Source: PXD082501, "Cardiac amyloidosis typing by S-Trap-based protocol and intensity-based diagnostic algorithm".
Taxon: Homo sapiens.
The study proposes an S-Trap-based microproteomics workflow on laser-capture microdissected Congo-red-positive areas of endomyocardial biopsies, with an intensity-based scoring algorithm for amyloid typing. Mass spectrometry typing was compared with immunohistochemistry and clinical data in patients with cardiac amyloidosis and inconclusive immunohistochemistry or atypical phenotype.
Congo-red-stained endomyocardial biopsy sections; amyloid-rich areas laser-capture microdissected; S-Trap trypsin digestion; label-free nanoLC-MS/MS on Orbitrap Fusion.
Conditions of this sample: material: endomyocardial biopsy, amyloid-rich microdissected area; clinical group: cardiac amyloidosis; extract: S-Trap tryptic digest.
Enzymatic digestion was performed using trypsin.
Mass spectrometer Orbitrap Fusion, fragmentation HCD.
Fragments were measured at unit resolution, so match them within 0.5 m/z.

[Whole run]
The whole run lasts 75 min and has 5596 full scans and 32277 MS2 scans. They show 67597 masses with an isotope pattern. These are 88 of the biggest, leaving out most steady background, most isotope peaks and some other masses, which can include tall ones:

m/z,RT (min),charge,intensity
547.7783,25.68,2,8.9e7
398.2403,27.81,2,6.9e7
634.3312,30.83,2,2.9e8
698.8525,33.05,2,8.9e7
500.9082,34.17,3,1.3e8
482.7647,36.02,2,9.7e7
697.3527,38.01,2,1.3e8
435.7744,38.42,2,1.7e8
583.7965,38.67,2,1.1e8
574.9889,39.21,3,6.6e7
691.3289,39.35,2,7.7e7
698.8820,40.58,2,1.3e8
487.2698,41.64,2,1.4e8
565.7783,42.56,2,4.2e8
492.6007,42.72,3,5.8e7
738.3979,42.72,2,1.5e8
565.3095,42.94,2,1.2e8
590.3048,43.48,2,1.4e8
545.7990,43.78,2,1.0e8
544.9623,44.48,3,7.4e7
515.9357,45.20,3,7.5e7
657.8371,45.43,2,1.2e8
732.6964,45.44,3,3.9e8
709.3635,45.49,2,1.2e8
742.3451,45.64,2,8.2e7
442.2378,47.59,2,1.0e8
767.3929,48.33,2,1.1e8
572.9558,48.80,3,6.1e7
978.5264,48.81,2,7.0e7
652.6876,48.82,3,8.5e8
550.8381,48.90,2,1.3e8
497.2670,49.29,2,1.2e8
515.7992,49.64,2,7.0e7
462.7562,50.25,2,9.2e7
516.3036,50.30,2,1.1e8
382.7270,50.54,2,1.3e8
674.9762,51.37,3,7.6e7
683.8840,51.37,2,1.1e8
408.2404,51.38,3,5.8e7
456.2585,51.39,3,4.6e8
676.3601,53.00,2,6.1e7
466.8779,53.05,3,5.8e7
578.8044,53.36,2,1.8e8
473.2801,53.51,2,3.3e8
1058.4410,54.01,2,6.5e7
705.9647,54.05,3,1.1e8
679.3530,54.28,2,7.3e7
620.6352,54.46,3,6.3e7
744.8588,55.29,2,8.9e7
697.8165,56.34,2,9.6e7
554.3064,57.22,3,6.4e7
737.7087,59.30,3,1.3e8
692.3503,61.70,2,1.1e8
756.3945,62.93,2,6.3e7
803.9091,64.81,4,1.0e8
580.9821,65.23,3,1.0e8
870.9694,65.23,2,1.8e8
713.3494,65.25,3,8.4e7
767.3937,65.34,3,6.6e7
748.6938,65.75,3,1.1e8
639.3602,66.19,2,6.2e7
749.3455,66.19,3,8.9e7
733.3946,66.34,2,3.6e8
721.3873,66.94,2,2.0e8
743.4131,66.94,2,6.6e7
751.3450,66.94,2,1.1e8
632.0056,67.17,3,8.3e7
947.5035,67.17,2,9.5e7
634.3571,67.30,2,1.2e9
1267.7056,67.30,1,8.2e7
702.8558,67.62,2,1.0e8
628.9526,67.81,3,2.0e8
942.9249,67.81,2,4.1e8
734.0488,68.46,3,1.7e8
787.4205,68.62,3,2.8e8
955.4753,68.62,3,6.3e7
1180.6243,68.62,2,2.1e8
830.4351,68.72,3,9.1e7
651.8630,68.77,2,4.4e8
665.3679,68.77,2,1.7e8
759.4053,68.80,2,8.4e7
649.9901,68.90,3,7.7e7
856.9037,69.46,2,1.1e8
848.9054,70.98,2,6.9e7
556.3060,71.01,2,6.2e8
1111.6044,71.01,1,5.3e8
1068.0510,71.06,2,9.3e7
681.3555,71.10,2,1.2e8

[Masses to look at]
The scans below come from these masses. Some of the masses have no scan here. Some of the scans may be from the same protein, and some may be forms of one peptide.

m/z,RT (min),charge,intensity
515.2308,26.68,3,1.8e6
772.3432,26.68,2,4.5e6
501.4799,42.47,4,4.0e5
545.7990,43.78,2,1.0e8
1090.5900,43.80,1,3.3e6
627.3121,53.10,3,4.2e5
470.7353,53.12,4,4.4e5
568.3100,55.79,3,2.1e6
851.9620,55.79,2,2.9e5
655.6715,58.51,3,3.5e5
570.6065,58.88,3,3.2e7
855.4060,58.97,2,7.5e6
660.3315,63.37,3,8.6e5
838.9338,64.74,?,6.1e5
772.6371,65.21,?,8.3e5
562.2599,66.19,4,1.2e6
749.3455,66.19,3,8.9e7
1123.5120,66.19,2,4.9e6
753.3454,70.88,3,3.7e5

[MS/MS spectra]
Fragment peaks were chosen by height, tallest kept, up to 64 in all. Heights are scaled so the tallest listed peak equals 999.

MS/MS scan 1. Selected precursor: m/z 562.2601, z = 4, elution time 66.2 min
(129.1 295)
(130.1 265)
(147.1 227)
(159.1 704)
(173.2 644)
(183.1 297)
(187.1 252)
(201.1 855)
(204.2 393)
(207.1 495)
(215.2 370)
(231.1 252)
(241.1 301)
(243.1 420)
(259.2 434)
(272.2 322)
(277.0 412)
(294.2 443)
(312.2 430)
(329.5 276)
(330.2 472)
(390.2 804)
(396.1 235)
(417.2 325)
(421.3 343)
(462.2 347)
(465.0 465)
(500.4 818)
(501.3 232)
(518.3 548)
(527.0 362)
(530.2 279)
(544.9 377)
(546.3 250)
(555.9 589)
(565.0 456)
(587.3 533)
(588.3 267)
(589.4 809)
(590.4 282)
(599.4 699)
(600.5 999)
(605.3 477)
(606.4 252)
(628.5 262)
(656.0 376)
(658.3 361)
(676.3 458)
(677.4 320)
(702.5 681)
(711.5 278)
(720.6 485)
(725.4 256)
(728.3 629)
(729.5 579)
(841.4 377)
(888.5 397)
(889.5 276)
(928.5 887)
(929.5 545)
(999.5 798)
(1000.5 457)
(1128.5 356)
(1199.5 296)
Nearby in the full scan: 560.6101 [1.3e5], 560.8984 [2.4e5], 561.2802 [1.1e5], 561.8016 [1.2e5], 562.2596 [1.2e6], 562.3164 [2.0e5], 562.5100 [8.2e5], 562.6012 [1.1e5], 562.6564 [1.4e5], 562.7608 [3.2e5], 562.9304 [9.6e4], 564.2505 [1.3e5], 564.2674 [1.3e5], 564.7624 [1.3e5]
First choice: M[+15.9949]ELQSALEEAEASLEHEEGK - confident, 99%
Protein: Myosin-7 (MYH7, P12883)
What each peak is: 600.5 (y11++); 928.5 (y8); 390.2 (b3); 999.5 (y9); 599.4 (y5); 728.3 (y6); 518.3 (b4); 929.5 (y8 iso1); 587.3 (b5-H2O); 605.3 (b5); 676.3 (b6); 1000.5 (y9 iso1); 565.0 (y10++); 277.0 (b2); 204.2 (y2); 841.4 (y7); 658.3 (b6-H2O); 1128.5 (y10); 462.2 (y4); 1199.5 (y11); 129.1 (y1-H2O); 606.4 (b5 iso1); 187.1 (y2-NH3); 147.1 (y1)

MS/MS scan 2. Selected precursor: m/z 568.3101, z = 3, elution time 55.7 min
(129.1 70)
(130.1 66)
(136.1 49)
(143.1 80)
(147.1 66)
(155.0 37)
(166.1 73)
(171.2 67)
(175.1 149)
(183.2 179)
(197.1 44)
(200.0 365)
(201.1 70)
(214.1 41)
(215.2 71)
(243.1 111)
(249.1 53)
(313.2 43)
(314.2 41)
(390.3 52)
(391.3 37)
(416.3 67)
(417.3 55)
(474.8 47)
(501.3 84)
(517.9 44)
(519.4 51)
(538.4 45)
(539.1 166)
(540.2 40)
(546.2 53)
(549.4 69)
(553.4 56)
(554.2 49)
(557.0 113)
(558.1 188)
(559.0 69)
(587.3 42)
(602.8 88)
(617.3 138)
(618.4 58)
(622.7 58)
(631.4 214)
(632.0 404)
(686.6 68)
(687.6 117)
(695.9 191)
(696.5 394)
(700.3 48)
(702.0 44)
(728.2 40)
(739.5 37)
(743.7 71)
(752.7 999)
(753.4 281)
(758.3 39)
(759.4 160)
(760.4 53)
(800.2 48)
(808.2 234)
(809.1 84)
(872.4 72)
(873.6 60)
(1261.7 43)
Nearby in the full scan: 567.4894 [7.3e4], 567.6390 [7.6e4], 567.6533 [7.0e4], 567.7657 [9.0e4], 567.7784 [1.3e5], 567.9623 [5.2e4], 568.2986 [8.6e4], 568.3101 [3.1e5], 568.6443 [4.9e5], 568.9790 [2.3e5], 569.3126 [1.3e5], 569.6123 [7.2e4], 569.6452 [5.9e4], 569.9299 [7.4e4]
First choice: AQLEFNQIK[+14.0157]AEIER - fairly confident, 90%
Protein: Myosin-7 (MYH7, P12883) (or a close relative)
What each peak is: 752.7 (y12++); 200.0 (b2); 631.4 (y10++); 695.9 (y11++); 558.1 (y9++); 759.4 (y6); 175.1 (y1); 617.3 (y5); 501.3 (y8++); 872.4 (y7); 416.3 (b7++); 618.4 (y5 iso1); 546.2 (y4); 760.4 (y6 iso1); 700.3 (b12++); 1261.7 (y10); 313.2 (b3)

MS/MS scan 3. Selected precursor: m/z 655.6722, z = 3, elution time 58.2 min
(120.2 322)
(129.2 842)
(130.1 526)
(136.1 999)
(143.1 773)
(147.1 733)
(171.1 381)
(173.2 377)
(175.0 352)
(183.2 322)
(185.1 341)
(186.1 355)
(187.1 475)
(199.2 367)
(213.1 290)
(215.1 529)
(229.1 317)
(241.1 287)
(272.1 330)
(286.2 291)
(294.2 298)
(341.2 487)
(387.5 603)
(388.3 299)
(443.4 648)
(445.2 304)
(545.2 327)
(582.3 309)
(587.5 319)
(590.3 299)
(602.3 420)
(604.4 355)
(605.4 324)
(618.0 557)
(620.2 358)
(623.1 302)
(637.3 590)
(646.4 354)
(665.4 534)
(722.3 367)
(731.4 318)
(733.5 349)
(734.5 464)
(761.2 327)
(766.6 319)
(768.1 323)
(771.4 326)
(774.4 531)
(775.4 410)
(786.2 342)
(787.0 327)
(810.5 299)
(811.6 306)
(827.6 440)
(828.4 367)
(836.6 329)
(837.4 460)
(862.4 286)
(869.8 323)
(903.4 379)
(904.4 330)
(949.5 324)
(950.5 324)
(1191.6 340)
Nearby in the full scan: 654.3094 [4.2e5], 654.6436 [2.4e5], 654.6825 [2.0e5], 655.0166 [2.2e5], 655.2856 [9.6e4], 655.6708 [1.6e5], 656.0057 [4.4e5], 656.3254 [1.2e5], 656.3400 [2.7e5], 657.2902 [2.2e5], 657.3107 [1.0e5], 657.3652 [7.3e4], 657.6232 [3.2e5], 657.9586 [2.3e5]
First choice: LK[+14.0157]NAYEESLEHLETFK - leaning, 80% or LKNAYE[+14.0157]ESLEHLETFK - doubtful, 5%
Protein: Myosin-7 (MYH7, P12883) (or a close relative)
What each peak is under the best match: 136.1 (imm Y); 147.1 (y1); 637.3 (y5); 774.4 (y6); 903.4 (y7); 604.4 (b5); 733.5 (b6); 786.2 (b13++); 1191.6 (b10); 836.6 (b14++); 949.5 (b8); 120.2 (imm F); 294.2 (y2); 862.4 (b7)

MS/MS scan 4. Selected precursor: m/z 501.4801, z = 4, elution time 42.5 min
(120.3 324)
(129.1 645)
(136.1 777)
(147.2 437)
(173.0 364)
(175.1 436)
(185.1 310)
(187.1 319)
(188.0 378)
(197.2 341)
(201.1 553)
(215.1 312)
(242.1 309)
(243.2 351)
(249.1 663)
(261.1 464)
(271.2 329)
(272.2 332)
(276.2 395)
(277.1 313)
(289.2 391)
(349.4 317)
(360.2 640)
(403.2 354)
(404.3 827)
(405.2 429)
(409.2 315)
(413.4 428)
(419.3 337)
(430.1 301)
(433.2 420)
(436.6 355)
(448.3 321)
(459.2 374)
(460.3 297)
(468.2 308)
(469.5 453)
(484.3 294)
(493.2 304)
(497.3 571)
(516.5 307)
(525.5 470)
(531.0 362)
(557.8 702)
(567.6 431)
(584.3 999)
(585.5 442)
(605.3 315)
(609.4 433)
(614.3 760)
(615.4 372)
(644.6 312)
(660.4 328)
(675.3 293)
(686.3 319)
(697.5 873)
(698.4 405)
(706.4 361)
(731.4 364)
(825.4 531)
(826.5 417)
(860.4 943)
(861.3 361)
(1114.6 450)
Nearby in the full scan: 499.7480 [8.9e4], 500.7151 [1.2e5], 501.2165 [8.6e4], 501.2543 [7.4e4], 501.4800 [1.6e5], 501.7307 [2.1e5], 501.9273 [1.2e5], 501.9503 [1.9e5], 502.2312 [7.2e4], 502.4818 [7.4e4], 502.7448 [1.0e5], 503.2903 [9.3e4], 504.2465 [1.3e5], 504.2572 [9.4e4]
First choice: MEGDLNEM[+15.9949]EIQLSHANR - leaning, 70% or M[+15.9949]EGDLNEMEIQLSHANR - doubtful, 30%
Protein: Myosin-7 (MYH7, P12883) (or a close relative)
What each peak is under the best match: 584.3 (y5); 697.5 (y6); 360.2 (y3); 497.3 (y4); 825.4 (y7); 261.1 (b2); 175.1 (y1); 433.2 (b4); 698.4 (y6 iso1); 289.2 (y2); 271.2 (y2-H2O); 660.4 (b6)

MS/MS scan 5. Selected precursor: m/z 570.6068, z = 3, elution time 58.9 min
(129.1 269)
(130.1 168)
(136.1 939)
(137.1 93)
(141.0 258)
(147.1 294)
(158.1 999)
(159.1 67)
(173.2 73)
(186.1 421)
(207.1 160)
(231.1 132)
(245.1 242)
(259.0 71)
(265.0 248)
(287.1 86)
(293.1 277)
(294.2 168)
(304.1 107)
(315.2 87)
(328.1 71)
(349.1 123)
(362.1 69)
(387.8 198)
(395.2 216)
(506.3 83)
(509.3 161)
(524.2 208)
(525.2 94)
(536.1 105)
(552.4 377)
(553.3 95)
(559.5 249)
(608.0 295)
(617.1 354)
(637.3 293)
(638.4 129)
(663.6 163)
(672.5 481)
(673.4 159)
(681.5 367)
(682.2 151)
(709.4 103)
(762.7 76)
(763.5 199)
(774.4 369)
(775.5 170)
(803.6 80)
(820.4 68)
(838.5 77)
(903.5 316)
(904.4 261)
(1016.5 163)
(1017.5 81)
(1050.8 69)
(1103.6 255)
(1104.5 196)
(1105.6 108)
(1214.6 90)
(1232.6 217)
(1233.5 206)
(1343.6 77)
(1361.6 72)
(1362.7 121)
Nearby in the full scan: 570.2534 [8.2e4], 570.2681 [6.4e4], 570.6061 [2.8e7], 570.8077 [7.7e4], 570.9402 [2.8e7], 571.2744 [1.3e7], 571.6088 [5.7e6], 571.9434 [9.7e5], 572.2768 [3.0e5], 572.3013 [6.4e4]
First choice: NAYEESLEHLETFK - confident, 99%
Protein: Myosin-7 (MYH7, P12883) (or a close relative)
What each peak is: 158.1 (a2); 136.1 (imm Y); 672.5 (y11-H2O++); 186.1 (b2); 552.4 (y9++); 774.4 (y6); 681.5 (y11++); 617.1 (y10++); 903.5 (y7); 147.1 (y1); 637.3 (y5); 129.1 (y1-H2O); 1103.6 (y9); 1232.6 (y10); 395.2 (y3); 524.2 (y4); 1233.5 (y10 iso1); 387.8 (y6++); 1104.5 (y9 iso1); 775.5 (y6 iso1); 294.2 (y2); 1016.5 (y8); 509.3 (y8++ or y12+++); 638.4 (y5 iso1); 349.1 (b3); 304.1 (b5++); 525.2 (y4 iso1); 1214.6 (y10-H2O); 506.3 (y4-H2O); 1017.5 (y8 iso1); 1343.6 (y11-H2O); 762.7 (y12++); 1361.6 (y11)

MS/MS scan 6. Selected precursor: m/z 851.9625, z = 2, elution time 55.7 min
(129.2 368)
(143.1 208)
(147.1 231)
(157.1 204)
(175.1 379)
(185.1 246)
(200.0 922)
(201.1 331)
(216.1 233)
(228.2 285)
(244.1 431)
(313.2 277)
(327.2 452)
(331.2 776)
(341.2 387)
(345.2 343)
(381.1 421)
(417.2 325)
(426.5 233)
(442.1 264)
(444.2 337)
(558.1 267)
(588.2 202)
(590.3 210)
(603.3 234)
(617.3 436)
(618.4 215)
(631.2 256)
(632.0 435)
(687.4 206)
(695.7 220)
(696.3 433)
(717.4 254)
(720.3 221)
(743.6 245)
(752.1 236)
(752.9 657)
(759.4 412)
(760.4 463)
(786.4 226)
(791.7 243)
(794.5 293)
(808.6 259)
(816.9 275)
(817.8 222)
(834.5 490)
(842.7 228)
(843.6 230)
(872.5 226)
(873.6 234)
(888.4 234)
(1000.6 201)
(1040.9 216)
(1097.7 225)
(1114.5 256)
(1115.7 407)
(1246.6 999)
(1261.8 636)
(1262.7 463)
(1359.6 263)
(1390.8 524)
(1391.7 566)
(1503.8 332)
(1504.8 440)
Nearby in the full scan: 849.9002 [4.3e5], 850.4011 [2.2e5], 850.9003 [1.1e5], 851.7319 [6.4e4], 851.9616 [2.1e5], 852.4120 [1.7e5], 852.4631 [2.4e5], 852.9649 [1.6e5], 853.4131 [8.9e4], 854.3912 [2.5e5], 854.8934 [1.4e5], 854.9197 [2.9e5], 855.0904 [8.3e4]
Same neutral mass as scan 2, at another charge and at about the same time. The peaks in common include scan 2's y1, y5, y6, y7, y9++, y10, y11++ and y12++.
First choice: AQLEFNQIK[+14.0157]AEIER - fairly confident, 90%
Protein: Myosin-7 (MYH7, P12883) (or a close relative)
What each peak is: 200.0 (b2); 752.9 (y12++); 1261.8 (y10); 1391.7 (y11 iso1); 1390.8 (y11); 1262.7 (y10 iso1); 617.3 (y5); 696.3 (y11++); 759.4 (y6); 175.1 (y1); 1503.8 (y12); 417.2 (y3); 313.2 (b3); 558.1 (y9++); 442.1 (b4); 1114.5 (y9); 842.7 (parent-H2O++); 872.5 (y7); 618.4 (y5 iso1); 157.1 (y1-H2O); 1000.6 (y8)

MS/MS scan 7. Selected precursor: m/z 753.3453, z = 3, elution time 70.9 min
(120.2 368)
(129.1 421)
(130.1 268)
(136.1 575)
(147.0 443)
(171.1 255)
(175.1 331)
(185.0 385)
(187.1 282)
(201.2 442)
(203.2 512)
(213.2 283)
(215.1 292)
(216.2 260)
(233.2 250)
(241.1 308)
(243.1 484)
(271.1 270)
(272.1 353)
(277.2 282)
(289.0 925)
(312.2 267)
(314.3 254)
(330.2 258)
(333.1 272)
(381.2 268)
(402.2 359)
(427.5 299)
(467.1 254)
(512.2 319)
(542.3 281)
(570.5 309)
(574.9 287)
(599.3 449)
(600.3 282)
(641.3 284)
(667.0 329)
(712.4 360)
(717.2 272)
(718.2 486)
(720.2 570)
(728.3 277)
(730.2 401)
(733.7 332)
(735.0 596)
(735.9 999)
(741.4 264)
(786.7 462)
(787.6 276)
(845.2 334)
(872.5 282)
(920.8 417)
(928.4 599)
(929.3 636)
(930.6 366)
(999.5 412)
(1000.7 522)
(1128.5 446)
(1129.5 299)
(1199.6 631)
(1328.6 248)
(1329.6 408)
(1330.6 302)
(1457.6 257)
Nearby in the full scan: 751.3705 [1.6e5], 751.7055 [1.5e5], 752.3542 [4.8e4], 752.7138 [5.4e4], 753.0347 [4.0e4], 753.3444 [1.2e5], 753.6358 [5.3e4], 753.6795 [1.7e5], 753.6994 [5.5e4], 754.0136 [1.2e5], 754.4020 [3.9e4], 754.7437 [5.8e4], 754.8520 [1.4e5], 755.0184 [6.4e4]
Relative to scan 1, the neutral mass is about 12.00 Da heavier. Recurring here: that scan's y1, y5, y6, y8, y9, y10 and y11. Shifted by that mass: scan 1's b2 to 289.0, b3 to 402.2.
First choice: [+27.9949]-MELQSALEEAEASLEHEEGK - leaning, 70%
Protein: Myosin-7 (MYH7, P12883), if the peptide is right
What each peak is: 289.0 (b2); 929.3 (y17++); 1199.6 (y11); 928.4 (y8); 599.3 (y5); 1128.5 (y10); 147.0 (y1); 129.1 (y1-H2O); 999.5 (y9); 402.2 (b3); 512.2 (b4-H2O); 1129.5 (y10 iso1); 187.1 (y2-NH3); 728.3 (y6); 333.1 (y3); 271.1 (b2-H2O); 1457.6 (y13); 1328.6 (y12)

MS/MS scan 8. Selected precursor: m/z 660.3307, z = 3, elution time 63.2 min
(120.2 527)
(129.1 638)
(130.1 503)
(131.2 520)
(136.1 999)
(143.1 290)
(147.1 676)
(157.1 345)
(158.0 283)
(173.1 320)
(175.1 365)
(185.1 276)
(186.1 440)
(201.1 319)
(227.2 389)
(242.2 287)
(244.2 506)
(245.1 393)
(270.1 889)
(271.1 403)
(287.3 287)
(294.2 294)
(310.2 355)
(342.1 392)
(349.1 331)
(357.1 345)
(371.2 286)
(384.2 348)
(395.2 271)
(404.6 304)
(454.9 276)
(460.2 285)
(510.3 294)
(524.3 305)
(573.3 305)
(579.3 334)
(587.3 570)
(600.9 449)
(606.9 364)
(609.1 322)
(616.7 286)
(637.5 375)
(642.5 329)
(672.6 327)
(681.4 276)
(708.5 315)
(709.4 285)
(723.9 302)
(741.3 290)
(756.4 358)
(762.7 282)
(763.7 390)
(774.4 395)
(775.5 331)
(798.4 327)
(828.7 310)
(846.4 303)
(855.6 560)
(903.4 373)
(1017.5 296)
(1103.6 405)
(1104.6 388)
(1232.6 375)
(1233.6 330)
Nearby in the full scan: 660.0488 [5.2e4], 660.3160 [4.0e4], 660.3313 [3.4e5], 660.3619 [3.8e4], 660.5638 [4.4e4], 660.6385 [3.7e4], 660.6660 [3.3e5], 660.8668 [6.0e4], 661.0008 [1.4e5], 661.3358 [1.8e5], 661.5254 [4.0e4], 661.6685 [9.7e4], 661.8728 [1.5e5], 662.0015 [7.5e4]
Relative to scan 5, this peptide measures about 269.17 Da heavier. Recurring here: that scan's y5, y6, y7, y9, y10, y10++, y11++ and y12++.
First choice: [+27.9949]-LKNAYEESLEHLETFK - leaning, 80% or LK[+27.9949]NAYEESLEHLETFK - doubtful, 10%
Protein: Myosin-7 (MYH7, P12883) (or a close relative)
What each peak is under the best match: 136.1 (imm Y); 147.1 (y1); 129.1 (y1-H2O); 855.6 (y14++); 120.2 (imm F); 1103.6 (y9); 774.4 (y6); 637.5 (y5); 1232.6 (y10); 903.4 (y7); 384.2 (b3); 1233.6 (y10 iso1); 798.4 (y13++); 524.3 (y4); 294.2 (y2); 242.2 (a2); 616.7 (y10++); 762.7 (y12++); 454.9 (y11+++); 681.4 (y11++); 395.2 (y3)

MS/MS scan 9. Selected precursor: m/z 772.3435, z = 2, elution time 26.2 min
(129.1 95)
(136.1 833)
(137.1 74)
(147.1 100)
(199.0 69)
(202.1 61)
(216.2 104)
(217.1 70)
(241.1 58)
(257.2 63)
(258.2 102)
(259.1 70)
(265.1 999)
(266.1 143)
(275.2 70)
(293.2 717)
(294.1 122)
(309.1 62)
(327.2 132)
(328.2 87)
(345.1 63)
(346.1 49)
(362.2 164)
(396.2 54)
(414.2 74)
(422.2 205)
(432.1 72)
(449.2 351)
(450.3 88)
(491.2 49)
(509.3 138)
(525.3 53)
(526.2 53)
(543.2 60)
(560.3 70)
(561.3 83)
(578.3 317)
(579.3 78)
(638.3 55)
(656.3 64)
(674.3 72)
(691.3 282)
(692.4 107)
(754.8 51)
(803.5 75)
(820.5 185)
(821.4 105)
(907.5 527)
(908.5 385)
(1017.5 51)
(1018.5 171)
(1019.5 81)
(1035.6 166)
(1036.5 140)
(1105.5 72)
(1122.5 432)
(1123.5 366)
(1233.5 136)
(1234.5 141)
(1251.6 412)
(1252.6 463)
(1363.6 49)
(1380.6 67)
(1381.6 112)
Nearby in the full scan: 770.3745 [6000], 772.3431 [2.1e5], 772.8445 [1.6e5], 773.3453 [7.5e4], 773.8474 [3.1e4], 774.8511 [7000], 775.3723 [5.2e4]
First choice: YEESQSELESSQK - confident, 99%
Protein: Myosin-7 (MYH7, P12883) (or a close relative)
What each peak is: 265.1 (a2); 293.2 (b2); 907.5 (y8); 1122.5 (y10); 1251.6 (y11); 908.5 (y8 iso1); 1123.5 (y10 iso1); 449.2 (y4); 578.3 (y5); 691.3 (y6); 422.2 (b3); 820.5 (y7); 1018.5 (y9-NH3); 1035.6 (y9); 362.2 (y3); 1234.5 (y11-NH3); 509.3 (b4); 1233.5 (y11-H2O); 692.4 (y6 iso1); 821.4 (y7 iso1); 258.2 (y2-NH3); 147.1 (y1); 129.1 (y1-H2O); 450.3 (y4 iso1); 561.3 (y5-NH3); 1019.5 (y9-NH3 iso1); 579.3 (y5 iso1); 803.5 (y7-NH3); 1105.5 (y10-NH3); 674.3 (y6-NH3); 560.3 (y5-H2O); 345.1 (y3-NH3); 257.2 (y2-H2O); 1017.5 (y9-H2O); 1363.6 (y12-NH3); 491.2 (b4-H2O)

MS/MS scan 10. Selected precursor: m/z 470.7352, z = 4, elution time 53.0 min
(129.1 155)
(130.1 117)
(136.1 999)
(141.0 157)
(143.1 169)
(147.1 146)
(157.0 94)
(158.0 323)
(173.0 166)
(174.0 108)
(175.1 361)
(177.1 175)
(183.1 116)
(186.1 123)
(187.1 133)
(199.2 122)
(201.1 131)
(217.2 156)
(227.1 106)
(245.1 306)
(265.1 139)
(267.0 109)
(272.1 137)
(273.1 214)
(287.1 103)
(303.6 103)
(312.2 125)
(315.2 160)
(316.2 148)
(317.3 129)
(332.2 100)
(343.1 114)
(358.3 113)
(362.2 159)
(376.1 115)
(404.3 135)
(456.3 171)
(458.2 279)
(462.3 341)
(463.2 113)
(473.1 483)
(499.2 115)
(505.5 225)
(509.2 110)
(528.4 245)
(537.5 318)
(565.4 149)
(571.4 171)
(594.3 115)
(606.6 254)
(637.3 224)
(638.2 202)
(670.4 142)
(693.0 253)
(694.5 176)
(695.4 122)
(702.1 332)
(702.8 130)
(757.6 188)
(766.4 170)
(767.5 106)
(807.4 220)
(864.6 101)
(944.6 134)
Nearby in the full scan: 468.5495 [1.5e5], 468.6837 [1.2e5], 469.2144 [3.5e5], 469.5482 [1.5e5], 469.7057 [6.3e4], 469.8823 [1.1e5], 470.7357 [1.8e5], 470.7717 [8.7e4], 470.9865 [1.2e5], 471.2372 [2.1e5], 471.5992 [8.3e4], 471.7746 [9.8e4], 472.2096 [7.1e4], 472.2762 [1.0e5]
Relative to scan 5, this peptide measures about 170.11 Da heavier. Recurring here: scan 5's b2. Moved by the same mass, divided by the ion's charge: scan 5's y3 to 565.4 (y4 here), y4 to 694.5 (y5 here), y6 to 944.6 (y7 here), y6++ to 473.1 (y7++ here), y9++ to 637.3 (y10++ here).
First choice: NAYEESLEHLETFK[+14.0157]R - fairly confident, 85%
Protein: Myosin-7 (MYH7, P12883) (or a close relative)
What each peak is: 136.1 (imm Y); 473.1 (y7++); 175.1 (y1); 702.1 (y11++); 158.0 (a2); 537.5 (y8++ or b9++); 637.3 (y10++); 807.4 (b7 or y6); 694.5 (y5); 766.4 (y12++); 565.4 (y4); 404.3 (b7++ or y6++); 944.6 (y7); 186.1 (b2); 332.2 (b3-NH3)

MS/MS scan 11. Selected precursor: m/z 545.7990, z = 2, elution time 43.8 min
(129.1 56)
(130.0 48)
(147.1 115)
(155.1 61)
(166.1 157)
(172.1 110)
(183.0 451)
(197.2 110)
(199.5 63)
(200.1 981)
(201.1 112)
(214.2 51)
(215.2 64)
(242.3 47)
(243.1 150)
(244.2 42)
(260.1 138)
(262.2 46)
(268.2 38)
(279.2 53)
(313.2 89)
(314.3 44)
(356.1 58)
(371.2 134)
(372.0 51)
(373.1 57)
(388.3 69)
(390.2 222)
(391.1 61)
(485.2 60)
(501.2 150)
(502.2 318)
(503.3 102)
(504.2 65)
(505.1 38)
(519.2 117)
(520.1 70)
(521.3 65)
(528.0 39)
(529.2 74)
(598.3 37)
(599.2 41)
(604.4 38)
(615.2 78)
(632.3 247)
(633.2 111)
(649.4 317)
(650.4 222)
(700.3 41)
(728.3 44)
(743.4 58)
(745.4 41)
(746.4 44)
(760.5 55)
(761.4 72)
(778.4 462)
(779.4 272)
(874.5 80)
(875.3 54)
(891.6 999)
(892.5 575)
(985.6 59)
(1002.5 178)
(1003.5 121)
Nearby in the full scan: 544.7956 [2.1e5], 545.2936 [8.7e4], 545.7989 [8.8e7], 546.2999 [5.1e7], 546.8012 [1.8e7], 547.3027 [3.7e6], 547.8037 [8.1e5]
Against scan 2, this peptide measures about 612.33 Da lighter. Recurring here: that scan's b2 and b3. Shifted by that mass, divided by the ion's charge: that scan's y6 to 147.1 (y1 here), y7 to 260.1 (y2 here), y10 to 649.4 (y5 here), y11++ to 390.2 (y6++ here).
First choice: AQLEFNQIK - confident, 99%
Protein: Myosin-7 (MYH7, P12883) (or a close relative)
What each peak is: 891.6 (y7); 200.1 (b2); 892.5 (y7 iso1); 778.4 (y6); 183.0 (b2-NH3); 502.2 (y4); 649.4 (y5); 779.4 (y6 iso1); 632.3 (y5-NH3); 390.2 (y6++); 1002.5 (y8-NH3); 260.1 (y2); 371.2 (y3-NH3); 1003.5 (y8-NH3 iso1); 147.1 (y1); 633.2 (y5-NH3 iso1); 172.1 (a2); 503.3 (y4 iso1); 313.2 (b3); 874.5 (y7-NH3); 761.4 (y6-NH3); 388.3 (y3); 485.2 (y4-NH3); 129.1 (y1-H2O); 875.3 (y7-NH3 iso1); 242.3 (y2-H2O)

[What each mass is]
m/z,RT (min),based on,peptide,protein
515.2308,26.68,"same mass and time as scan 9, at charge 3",YEESQSELESSQK,MYH7 (or a close relative)
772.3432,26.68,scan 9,YEESQSELESSQK,MYH7 (or a close relative)
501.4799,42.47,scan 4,MEGDLNEM[+15.9949]EIQLSHANR (site uncertain),MYH7 (or a close relative)
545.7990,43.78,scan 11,AQLEFNQIK,MYH7 (or a close relative)
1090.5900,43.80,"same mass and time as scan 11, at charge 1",AQLEFNQIK,MYH7 (or a close relative)
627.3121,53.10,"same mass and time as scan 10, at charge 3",NAYEESLEHLETFK[+14.0157]R,MYH7 (or a close relative)
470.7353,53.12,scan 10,NAYEESLEHLETFK[+14.0157]R,MYH7 (or a close relative)
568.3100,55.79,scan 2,AQLEFNQIK[+14.0157]AEIER,MYH7 (or a close relative)
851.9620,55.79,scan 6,AQLEFNQIK[+14.0157]AEIER,MYH7 (or a close relative)
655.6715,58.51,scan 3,LK[+14.0157]NAYEESLEHLETFK (site uncertain),MYH7 (or a close relative)
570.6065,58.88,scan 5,NAYEESLEHLETFK,MYH7 (or a close relative)
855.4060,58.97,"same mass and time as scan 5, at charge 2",NAYEESLEHLETFK,MYH7 (or a close relative)
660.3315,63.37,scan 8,[+27.9949]-LKNAYEESLEHLETFK (site uncertain),MYH7 (or a close relative)
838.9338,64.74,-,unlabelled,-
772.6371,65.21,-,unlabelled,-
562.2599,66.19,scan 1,M[+15.9949]ELQSALEEAEASLEHEEGK,MYH7
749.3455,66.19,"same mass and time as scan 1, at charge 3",M[+15.9949]ELQSALEEAEASLEHEEGK,MYH7
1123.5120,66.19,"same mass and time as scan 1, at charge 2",M[+15.9949]ELQSALEEAEASLEHEEGK,MYH7
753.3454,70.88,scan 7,[+27.9949]-MELQSALEEAEASLEHEEGK (uncertain),"MYH7, if the peptide is right"

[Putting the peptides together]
- Scans 1, 2, 3, 4, 5, 6, 8, 9, 10 and 11: 8 peptides of Myosin-7 (MYH7, P12883). These scans cover residues 1460-1472, 1484-1500, 1538-1557, 1561-1574 and 1618-1634 of its 1935 residues. 7 of the peptides could also come from a close relative. Scan 7 may belong here too.